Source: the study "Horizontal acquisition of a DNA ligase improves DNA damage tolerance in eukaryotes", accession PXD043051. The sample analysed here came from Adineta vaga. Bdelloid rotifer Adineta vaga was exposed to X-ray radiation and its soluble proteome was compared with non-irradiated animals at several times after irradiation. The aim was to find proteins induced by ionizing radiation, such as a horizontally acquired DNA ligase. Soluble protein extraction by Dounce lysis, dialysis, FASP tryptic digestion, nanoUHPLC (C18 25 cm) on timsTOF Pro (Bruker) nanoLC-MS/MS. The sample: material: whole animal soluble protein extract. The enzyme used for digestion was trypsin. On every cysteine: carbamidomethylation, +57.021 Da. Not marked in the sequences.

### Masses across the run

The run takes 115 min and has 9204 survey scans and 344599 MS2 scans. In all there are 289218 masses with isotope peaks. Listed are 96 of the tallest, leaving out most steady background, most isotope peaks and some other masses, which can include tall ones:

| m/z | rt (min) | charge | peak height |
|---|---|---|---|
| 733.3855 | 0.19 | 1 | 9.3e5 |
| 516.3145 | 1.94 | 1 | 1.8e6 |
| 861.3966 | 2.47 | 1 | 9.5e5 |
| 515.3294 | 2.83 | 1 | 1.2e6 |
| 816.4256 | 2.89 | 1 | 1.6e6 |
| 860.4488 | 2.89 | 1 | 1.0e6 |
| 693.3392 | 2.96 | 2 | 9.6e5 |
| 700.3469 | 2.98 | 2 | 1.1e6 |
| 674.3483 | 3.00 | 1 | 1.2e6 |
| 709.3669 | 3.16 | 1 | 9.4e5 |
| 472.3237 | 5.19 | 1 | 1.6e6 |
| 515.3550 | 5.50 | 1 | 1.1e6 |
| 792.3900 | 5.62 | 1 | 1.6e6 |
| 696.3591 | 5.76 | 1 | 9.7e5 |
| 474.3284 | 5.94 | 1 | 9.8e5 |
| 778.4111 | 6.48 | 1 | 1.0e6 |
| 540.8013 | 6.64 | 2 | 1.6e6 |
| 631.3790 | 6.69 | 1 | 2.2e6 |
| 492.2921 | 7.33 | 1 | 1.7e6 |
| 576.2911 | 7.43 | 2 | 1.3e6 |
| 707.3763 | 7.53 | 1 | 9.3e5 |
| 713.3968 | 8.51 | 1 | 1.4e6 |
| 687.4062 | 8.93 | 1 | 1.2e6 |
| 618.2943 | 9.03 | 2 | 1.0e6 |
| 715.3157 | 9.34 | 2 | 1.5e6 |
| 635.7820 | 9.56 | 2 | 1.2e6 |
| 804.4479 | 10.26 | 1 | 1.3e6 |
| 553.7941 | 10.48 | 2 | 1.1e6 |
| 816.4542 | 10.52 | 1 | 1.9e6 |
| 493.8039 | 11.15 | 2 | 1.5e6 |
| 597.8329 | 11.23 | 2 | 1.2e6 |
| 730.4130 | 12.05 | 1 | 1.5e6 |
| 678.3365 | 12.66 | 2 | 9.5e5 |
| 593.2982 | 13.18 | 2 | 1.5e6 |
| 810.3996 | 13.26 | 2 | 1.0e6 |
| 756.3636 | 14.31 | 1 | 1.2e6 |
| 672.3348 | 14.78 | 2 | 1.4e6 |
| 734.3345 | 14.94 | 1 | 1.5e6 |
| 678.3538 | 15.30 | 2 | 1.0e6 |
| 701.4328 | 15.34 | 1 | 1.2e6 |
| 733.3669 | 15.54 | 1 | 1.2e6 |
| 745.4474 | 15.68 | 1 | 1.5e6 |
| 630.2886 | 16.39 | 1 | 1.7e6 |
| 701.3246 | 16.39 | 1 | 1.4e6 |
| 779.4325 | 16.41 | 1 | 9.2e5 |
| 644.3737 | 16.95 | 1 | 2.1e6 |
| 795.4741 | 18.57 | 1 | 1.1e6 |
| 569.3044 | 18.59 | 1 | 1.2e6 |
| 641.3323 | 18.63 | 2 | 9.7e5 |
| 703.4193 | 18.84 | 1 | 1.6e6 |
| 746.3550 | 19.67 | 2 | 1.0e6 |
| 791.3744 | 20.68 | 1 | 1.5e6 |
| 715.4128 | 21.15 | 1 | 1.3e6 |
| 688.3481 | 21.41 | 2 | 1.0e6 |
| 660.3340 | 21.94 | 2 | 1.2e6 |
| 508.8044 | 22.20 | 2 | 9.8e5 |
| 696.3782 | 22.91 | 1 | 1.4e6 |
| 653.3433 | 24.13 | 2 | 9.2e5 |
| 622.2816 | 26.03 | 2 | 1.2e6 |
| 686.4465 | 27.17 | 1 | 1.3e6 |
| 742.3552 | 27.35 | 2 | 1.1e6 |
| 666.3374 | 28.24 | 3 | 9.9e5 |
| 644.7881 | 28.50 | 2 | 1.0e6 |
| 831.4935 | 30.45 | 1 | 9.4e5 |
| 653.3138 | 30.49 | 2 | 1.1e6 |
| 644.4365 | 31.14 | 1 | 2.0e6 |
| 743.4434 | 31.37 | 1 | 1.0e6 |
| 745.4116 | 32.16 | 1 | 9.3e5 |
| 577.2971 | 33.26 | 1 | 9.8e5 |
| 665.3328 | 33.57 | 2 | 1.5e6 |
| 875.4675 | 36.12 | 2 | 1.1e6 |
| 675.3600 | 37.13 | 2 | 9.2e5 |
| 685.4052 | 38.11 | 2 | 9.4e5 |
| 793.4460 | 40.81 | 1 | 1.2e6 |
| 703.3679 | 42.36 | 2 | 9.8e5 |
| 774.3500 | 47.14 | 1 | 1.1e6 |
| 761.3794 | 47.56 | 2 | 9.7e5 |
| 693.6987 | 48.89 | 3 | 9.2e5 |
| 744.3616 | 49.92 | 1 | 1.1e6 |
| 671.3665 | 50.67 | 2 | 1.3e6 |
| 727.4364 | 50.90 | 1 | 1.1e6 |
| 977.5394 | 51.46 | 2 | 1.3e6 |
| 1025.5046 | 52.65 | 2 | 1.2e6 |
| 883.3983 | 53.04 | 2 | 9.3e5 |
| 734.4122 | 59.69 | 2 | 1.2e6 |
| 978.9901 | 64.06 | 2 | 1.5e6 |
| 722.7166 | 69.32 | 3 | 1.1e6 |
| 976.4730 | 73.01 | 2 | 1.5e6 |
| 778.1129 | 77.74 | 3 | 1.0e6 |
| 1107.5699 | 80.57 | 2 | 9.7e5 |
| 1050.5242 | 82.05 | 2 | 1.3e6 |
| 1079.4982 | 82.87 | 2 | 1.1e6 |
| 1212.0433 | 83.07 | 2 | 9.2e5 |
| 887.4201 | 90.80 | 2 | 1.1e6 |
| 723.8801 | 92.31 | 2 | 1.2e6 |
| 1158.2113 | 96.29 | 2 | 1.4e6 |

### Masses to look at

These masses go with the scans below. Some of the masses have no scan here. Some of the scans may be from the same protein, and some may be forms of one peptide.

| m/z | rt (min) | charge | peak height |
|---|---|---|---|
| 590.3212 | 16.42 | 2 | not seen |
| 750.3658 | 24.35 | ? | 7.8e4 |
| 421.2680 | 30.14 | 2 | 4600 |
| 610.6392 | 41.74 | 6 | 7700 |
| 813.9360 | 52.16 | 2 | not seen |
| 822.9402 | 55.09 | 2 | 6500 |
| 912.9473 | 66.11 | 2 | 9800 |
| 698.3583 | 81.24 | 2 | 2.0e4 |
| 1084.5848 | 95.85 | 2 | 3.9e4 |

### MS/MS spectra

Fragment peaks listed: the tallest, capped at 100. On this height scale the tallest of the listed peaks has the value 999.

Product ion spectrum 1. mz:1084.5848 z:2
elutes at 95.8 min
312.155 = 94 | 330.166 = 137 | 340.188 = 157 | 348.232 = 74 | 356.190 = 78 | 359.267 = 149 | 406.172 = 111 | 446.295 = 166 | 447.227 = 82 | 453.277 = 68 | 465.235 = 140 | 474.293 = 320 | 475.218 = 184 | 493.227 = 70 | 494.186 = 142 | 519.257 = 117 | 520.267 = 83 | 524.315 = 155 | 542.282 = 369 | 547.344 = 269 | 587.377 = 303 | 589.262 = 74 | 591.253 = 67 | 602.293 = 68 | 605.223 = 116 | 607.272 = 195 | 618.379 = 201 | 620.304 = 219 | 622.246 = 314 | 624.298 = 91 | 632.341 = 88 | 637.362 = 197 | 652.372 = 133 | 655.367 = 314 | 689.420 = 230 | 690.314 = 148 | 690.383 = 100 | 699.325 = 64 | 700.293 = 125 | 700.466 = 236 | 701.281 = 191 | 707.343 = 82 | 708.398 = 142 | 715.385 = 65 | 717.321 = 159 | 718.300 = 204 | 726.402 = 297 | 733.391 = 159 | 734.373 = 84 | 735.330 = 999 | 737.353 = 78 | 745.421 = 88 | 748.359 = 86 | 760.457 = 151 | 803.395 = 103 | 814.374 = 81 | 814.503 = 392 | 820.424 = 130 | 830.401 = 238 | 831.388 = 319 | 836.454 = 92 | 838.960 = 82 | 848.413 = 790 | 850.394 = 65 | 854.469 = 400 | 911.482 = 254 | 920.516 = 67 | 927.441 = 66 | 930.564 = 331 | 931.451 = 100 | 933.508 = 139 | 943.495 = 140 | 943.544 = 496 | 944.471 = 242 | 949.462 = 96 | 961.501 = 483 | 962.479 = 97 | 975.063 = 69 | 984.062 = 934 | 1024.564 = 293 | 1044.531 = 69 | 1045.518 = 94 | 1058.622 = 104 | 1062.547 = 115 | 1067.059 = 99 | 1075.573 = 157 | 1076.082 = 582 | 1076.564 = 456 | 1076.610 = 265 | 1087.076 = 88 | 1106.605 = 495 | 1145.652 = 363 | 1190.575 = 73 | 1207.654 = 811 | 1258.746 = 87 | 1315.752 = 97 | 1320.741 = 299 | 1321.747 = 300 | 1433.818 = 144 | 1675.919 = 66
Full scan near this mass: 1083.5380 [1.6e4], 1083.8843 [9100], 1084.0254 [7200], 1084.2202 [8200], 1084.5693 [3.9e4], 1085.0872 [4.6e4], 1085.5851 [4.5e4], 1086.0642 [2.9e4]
Assignment: IDTYNQLLTYENIMPIVK (highly likely, 90%)
Peaks accounted for: y3 +IVK at 359.267; y8 at 943.544; y9 +Y at 1106.605; y10 +T at 1207.654; y11 +L at 1320.741; y12 +L at 1433.818; y14 +NQ at 1675.919; b3 +IDT at 330.166; b4 +Y at 493.227; b5 +N at 607.272; b6 +Q at 735.330; b7 +L at 848.413; b8 +L at 961.501; b9 +T at 1062.547; y12-H2O++ at 708.398; y15-NH3++ at 911.482; b3-H2O at 312.155; b4-H2O at 475.218; b5-H2O at 589.262; b6-H2O at 717.321; b6-NH3 at 718.300; b7-H2O at 830.401; b7-NH3 at 831.388; b8-H2O at 943.495; b8-NH3 at 944.471; b9-H2O at 1044.531; b9-NH3 at 1045.518; a4 at 465.235; a6 at 707.343; a7 at 820.424; a8 at 933.508; precursor-H2O++ at 1075.573; int. YNQ at 406.172; int. DTYN at 494.186; int. YNQL at 519.257; y11 isotope at 1321.747

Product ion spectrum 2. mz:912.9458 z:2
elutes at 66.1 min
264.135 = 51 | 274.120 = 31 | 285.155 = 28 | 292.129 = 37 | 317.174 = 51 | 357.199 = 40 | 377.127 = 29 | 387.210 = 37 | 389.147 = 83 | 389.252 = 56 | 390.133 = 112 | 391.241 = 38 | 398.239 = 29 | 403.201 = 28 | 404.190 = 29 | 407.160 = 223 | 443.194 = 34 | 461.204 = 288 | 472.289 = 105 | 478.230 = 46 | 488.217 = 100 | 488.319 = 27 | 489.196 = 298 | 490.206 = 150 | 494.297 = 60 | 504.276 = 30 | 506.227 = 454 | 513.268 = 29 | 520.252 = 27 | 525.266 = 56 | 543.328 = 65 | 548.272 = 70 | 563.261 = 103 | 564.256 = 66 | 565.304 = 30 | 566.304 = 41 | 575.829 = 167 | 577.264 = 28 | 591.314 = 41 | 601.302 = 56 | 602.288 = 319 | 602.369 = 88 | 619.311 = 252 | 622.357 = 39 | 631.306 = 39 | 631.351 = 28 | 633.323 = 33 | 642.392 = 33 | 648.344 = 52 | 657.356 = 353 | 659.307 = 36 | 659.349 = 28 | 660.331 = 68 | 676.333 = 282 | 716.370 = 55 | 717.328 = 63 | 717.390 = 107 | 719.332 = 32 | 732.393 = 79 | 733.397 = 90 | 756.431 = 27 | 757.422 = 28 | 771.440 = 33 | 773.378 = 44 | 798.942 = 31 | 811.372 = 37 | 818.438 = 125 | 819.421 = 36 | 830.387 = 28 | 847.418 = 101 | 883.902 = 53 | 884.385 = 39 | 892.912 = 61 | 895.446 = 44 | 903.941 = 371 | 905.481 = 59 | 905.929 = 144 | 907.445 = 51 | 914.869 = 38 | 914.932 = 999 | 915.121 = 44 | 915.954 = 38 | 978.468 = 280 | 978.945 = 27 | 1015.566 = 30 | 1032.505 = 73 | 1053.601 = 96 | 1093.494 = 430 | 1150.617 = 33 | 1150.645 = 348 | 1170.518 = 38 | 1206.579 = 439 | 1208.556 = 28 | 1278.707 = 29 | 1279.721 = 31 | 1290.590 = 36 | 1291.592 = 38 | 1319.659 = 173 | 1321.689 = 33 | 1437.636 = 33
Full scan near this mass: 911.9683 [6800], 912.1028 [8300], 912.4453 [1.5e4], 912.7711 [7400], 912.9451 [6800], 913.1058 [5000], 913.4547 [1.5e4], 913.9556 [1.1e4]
Assignment: QYDVILDCTDNVITR (almost certain, 99%)
Peaks accounted for: y3 +ITR at 389.252; y4 +V at 488.319; y5 +N at 602.369; y6 +D at 717.390; y7 +T at 818.438; y8 +C at 978.468; y9 +D at 1093.494; y10 +L at 1206.579; y11 +I at 1319.659; y11++ at 660.331; b2 +QY at 292.129; b3 +D at 407.160; b4 +V at 506.227; b5 +I at 619.311; b6 +L at 732.393; b7 +D at 847.418; b2-H2O at 274.120; b3-H2O at 389.147; b3-NH3 at 390.133; b4-H2O at 488.217; b4-NH3 at 489.196; b5-H2O at 601.302; b5-NH3 at 602.288; b7-NH3 at 830.387; a2 at 264.135; a4 at 478.230; a5 at 591.314; a7 at 819.421; precursor-H2O++ at 903.941

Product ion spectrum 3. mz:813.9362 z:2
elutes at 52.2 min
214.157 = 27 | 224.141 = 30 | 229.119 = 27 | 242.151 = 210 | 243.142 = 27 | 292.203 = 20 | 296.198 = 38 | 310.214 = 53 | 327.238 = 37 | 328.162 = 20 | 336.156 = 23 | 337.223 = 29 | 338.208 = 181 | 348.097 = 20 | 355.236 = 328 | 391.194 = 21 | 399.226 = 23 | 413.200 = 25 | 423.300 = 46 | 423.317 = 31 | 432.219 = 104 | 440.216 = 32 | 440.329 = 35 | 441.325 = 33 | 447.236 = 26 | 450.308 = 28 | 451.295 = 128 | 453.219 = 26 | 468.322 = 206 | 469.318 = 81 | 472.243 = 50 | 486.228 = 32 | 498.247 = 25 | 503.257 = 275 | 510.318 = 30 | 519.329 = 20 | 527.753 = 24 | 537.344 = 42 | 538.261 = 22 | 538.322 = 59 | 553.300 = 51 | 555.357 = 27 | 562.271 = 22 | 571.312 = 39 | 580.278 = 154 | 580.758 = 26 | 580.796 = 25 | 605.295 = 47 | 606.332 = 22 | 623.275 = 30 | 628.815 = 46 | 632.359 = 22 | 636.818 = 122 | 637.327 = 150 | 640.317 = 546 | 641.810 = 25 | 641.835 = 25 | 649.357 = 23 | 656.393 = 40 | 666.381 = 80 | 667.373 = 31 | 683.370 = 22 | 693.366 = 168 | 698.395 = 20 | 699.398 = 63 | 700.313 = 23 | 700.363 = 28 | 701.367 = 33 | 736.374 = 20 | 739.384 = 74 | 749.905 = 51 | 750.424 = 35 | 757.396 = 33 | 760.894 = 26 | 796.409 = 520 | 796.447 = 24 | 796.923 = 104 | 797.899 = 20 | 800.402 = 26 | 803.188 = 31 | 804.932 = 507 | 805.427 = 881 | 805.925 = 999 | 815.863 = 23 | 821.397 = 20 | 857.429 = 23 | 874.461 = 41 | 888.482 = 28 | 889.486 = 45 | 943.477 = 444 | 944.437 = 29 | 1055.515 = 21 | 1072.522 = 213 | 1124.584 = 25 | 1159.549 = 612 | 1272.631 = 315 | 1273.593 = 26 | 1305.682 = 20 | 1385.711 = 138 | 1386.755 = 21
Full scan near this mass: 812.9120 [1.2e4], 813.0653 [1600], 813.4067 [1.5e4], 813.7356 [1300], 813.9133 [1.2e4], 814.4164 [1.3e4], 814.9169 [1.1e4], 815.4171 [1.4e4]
Assignment: QLILSEFGVHAQER (almost certain, 99%)
Peaks accounted for: y3 +QER at 432.219; y4 +A at 503.257; y5 +H at 640.317; y6 +V at 739.384; y7 +G at 796.409; y8 +F at 943.477; y8++ at 472.243; y9 +E at 1072.522; y10 +S at 1159.549; y10++ at 580.278; y11 +L at 1272.631; y11++ at 636.818; y12 +I at 1385.711; y12++ at 693.366; y13++ +L at 749.905; b2 +QL at 242.151; b3 +I at 355.236; b4 +L at 468.322; b5 +S at 555.357; b8 +EFG at 888.482; y4-NH3 at 486.228; y9-H2O++ at 527.753; b2-H2O at 224.141; b3-H2O at 337.223; b3-NH3 at 338.208; b4-H2O at 450.308; b4-NH3 at 451.295; b5-H2O at 537.344; b5-NH3 at 538.322; b6-H2O at 666.381; b6-NH3 at 667.373; b12-H2O at 1305.682; a2 at 214.157; a3 at 327.238; precursor-H2O++ at 804.932; precursor-NH3++ at 805.427; precursor-NH3++ isotope at 805.925

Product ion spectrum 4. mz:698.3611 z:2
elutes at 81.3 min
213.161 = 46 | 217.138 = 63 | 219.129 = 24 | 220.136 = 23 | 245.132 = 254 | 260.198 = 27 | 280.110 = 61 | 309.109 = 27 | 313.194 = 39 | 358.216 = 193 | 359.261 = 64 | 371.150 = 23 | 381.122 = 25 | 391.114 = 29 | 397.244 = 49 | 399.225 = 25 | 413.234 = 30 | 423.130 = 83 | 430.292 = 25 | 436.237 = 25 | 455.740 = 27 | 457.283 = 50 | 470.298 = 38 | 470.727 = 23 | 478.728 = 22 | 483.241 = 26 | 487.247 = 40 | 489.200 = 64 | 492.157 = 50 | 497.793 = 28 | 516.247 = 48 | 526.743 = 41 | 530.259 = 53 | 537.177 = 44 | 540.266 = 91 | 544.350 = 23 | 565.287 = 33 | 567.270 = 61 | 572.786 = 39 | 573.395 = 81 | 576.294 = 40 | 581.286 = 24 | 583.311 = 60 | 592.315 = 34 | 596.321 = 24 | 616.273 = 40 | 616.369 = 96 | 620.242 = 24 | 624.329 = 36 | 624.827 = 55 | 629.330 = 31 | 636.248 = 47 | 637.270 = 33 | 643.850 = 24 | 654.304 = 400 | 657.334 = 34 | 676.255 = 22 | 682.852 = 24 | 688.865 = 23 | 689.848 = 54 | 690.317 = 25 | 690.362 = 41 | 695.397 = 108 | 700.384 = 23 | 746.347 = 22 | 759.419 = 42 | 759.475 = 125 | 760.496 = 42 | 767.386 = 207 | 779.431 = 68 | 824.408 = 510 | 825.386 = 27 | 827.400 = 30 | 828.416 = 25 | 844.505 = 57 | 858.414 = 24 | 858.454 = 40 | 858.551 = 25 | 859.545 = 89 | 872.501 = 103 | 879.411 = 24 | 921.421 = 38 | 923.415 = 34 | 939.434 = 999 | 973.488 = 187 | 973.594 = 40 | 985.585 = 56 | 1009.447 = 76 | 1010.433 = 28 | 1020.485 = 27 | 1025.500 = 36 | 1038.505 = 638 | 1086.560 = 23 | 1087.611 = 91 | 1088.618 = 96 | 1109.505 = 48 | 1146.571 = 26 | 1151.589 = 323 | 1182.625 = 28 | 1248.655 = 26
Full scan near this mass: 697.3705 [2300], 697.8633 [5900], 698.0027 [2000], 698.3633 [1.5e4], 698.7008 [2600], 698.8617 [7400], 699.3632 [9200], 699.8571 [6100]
Assignment: MLLVDGLSMNFR (almost certain, 99%)
Peaks accounted for: y4 at 567.270; y5 +S at 654.304; y6 +L at 767.386; y7 +G at 824.408; y8 +D at 939.434; y9 +V at 1038.505; y10 +L at 1151.589; y10++ at 576.294; b2 +ML at 245.132; b3 +L at 358.216; b4 +V at 457.283; b6 +DG at 629.330; y5-NH3 at 637.270; y8-H2O at 921.421; y9-H2O at 1020.485; y11-NH3++ at 624.329; a2 at 217.138; precursor-NH3++ at 689.848; int. LV at 213.161
Probably co-isolated: FCDNVWTLVLK, 2+, precursor 697.86. Ions: y2 at 260.198; b3 at 423.130; b4 at 537.177; y5 at 573.395; b5 at 636.248; y6 at 759.475; y9 at 1087.611

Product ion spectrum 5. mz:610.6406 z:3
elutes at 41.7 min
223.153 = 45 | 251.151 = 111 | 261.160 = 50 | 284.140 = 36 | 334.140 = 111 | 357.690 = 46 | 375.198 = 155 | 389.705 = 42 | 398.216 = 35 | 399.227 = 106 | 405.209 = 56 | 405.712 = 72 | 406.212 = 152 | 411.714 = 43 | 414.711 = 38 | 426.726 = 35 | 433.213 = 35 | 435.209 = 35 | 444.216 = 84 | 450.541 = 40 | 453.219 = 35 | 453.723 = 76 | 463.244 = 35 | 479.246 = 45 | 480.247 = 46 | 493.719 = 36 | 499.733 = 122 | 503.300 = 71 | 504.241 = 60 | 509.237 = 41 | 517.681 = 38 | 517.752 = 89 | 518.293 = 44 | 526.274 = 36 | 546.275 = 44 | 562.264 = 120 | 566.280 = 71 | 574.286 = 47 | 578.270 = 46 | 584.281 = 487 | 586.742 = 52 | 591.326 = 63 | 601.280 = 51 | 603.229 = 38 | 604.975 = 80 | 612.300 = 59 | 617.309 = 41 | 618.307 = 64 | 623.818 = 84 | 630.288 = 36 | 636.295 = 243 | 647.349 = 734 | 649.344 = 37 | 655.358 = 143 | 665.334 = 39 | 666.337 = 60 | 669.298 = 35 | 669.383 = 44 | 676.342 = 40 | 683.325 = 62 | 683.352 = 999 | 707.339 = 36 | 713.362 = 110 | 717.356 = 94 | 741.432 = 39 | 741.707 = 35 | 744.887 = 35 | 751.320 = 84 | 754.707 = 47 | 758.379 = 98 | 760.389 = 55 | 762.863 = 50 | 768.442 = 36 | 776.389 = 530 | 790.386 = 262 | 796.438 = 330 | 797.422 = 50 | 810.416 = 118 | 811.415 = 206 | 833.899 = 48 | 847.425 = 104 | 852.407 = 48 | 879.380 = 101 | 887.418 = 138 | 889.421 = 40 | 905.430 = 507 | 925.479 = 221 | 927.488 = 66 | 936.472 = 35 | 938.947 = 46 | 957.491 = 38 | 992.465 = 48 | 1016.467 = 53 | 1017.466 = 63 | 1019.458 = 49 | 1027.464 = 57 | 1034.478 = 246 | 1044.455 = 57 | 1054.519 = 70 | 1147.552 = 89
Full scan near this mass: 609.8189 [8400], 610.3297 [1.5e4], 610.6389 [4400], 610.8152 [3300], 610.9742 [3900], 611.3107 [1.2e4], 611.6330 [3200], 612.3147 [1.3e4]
Assignment: unassigned

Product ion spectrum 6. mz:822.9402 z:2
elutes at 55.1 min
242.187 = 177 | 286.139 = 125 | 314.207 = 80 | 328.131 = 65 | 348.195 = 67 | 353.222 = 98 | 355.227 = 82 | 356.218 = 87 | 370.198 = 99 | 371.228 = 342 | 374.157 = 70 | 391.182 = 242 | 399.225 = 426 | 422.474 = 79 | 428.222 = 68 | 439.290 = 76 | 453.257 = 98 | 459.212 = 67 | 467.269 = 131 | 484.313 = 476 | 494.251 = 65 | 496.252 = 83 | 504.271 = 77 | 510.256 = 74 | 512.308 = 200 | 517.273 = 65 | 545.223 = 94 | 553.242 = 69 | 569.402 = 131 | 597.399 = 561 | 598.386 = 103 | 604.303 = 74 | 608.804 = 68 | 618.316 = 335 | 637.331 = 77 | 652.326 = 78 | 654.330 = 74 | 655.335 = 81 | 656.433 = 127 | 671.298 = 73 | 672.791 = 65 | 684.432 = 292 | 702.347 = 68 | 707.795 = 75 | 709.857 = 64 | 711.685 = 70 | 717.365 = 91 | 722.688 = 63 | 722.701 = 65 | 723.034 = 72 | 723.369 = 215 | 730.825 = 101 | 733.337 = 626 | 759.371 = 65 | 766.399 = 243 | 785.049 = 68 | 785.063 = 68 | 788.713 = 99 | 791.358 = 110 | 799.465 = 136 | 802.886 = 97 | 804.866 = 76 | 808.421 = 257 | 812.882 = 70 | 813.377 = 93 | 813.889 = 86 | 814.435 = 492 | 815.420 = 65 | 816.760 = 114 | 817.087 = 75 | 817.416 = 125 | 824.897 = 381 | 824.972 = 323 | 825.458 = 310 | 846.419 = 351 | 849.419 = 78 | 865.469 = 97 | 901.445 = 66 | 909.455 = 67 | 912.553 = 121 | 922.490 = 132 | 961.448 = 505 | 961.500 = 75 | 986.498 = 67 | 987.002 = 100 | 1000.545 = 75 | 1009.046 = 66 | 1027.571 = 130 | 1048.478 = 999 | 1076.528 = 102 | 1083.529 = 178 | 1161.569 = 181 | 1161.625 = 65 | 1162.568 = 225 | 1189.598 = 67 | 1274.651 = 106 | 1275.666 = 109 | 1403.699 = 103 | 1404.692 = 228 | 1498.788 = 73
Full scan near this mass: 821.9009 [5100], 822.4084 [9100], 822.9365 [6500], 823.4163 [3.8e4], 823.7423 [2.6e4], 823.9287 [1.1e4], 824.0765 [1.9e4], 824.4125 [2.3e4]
Assignment: LKELLSDIDNIDEK (almost certain, 99%)
Peaks accounted for: y3 +DEK at 391.182; y4 +I at 504.271; y5 +N at 618.316; y6 +D at 733.337; y7 +I at 846.419; y8 +D at 961.448; y9 +S at 1048.478; y10 +L at 1161.569; y11 +L at 1274.651; y12 +E at 1403.699; y12++ at 702.347; y13++ +K at 766.399; b2 +LK at 242.187; b3 +E at 371.228; b4 +L at 484.313; b5 +L at 597.399; b6 +S at 684.432; b7 +D at 799.465; b8 +I at 912.553; b9 +D at 1027.571; b13 at 1498.788; y3-NH3 at 374.157; b3-H2O at 353.222; a5 at 569.402; a6 at 656.433; precursor-NH3++ at 814.435; int. LLS at 314.207; int. ELL at 356.218; y10 isotope at 1162.568; y11 isotope at 1275.666

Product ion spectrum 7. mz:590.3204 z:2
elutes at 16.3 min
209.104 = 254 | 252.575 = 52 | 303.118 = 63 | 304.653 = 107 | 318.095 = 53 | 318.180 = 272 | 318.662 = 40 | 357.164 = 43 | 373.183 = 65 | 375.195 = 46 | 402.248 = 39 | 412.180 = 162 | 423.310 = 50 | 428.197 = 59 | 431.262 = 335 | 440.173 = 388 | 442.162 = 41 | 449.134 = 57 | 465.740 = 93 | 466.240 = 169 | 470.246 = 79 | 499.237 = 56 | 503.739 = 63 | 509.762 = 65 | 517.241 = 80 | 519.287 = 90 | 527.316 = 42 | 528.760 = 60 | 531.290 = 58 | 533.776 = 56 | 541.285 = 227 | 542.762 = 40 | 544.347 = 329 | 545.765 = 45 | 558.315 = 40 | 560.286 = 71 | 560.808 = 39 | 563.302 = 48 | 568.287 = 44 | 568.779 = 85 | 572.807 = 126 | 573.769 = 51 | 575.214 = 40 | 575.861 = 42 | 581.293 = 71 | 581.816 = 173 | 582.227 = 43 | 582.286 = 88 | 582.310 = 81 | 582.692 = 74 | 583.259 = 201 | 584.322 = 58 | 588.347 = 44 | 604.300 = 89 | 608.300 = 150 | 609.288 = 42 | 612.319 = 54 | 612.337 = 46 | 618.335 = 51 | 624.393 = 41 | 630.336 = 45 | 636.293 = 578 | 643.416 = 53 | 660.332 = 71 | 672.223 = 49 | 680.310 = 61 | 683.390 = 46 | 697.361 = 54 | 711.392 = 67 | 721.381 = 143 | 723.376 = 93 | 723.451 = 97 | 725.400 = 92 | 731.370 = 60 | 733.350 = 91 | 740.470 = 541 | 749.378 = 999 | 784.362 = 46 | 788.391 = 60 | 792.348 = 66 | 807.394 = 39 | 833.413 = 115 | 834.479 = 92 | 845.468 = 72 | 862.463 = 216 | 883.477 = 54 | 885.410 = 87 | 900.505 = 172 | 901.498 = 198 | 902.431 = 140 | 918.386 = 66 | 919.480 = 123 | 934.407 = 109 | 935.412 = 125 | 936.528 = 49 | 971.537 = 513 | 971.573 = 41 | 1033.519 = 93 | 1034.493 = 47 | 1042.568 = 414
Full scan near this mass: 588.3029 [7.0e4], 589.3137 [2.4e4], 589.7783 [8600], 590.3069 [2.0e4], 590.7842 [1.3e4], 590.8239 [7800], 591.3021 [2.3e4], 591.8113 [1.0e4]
Assignment: HAACPVLIGNK (almost certain, 99%)
Peaks accounted for: y3 +GNK at 318.180; y4 +I at 431.262; y5 +L at 544.347; y6 +V at 643.416; y7 +P at 740.470; y8 +C at 900.505; y9 +A at 971.537; y10 +A at 1042.568; b2 +HA at 209.104; b4 +AC at 440.173; b6 +PV at 636.293; b7 +L at 749.378; b7++ at 375.195; b8 +I at 862.463; b9 +G at 919.480; b10 +N at 1033.519; y5-NH3 at 527.316; y8-NH3 at 883.477; b7-H2O at 731.370; a4 at 412.180; a6 at 608.300; a7 at 721.381; int. ACPV at 428.197; int. CPVL at 470.246

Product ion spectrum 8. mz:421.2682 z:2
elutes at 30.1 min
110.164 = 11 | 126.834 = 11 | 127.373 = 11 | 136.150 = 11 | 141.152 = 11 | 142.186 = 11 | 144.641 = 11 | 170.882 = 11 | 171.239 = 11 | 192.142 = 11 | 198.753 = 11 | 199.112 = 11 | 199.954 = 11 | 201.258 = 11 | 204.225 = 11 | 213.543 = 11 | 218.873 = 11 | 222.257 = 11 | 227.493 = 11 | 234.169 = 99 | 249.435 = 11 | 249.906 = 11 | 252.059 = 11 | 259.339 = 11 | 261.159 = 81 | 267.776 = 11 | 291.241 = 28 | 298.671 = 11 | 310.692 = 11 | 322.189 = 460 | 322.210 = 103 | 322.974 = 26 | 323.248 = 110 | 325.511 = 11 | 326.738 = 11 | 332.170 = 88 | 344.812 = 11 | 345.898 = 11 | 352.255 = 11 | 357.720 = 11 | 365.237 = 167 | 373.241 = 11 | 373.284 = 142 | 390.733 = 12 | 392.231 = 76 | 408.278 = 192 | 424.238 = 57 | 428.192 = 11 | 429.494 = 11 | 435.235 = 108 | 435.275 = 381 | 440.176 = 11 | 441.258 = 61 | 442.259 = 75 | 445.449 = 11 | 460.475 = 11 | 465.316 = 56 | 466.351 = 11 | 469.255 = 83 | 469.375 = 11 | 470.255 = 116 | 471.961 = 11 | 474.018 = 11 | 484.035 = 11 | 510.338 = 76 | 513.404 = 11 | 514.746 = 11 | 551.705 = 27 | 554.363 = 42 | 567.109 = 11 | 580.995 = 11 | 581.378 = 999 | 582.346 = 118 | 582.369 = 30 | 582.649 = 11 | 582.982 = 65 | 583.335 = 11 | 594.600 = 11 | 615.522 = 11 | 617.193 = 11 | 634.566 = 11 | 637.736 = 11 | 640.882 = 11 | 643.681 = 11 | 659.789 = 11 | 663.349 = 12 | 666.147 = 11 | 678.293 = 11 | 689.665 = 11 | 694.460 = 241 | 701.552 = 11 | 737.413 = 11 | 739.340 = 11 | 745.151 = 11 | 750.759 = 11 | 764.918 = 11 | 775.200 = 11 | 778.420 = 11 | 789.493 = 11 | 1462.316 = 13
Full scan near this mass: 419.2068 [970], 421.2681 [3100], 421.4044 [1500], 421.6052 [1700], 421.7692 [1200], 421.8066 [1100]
Assignment: FLAHILK (highly likely, 95%)
Peaks accounted for: y3 +ILK at 373.284; y4 +H at 510.338; y5 +A at 581.378; y6 +L at 694.460; b2 +FL at 261.159; b4 +AH at 469.255; a4 at 441.258; int. LAH at 322.189

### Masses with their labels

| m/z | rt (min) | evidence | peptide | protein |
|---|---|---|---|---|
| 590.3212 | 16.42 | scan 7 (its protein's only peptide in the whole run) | HAACPVLIGNK | procollagen-proline 4-dioxygenase (A0A813VYL9) (rests on one peptide) |
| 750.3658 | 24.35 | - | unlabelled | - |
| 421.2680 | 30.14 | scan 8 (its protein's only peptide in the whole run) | FLAHILK | Ubiquitin-like domain-containing protein (A0A813WLD2) (rests on one peptide) |
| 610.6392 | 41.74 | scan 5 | unlabelled | - |
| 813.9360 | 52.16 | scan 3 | QLILSEFGVHAQER | Adenylyltransferase and sulfurtransferase MOCS3 homolog (A0A814ECZ6) |
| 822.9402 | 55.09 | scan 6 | LKELLSDIDNIDEK | Adenylyltransferase and sulfurtransferase MOCS3 homolog (A0A814ECZ6) |
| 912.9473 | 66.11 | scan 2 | QYDVILDCTDNVITR | Adenylyltransferase and sulfurtransferase MOCS3 homolog (A0A814ECZ6) |
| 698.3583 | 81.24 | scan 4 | MLLVDGLSMNFR | Adenylyltransferase and sulfurtransferase MOCS3 homolog (A0A814ECZ6) |
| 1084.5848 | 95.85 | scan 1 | IDTYNQLLTYENIMPIVK | Adenylyltransferase and sulfurtransferase MOCS3 homolog (A0A814ECZ6) |

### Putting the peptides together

- Scans 1, 2, 3, 4 and 6: 5 peptides of Adenylyltransferase and sulfurtransferase MOCS3 homolog (BJG266_LOCUS1928, A0A814ECZ6, Adineta steineri). These scans cover residues 21-34, 109-141, 232-243 and 371-384 of its 406 residues.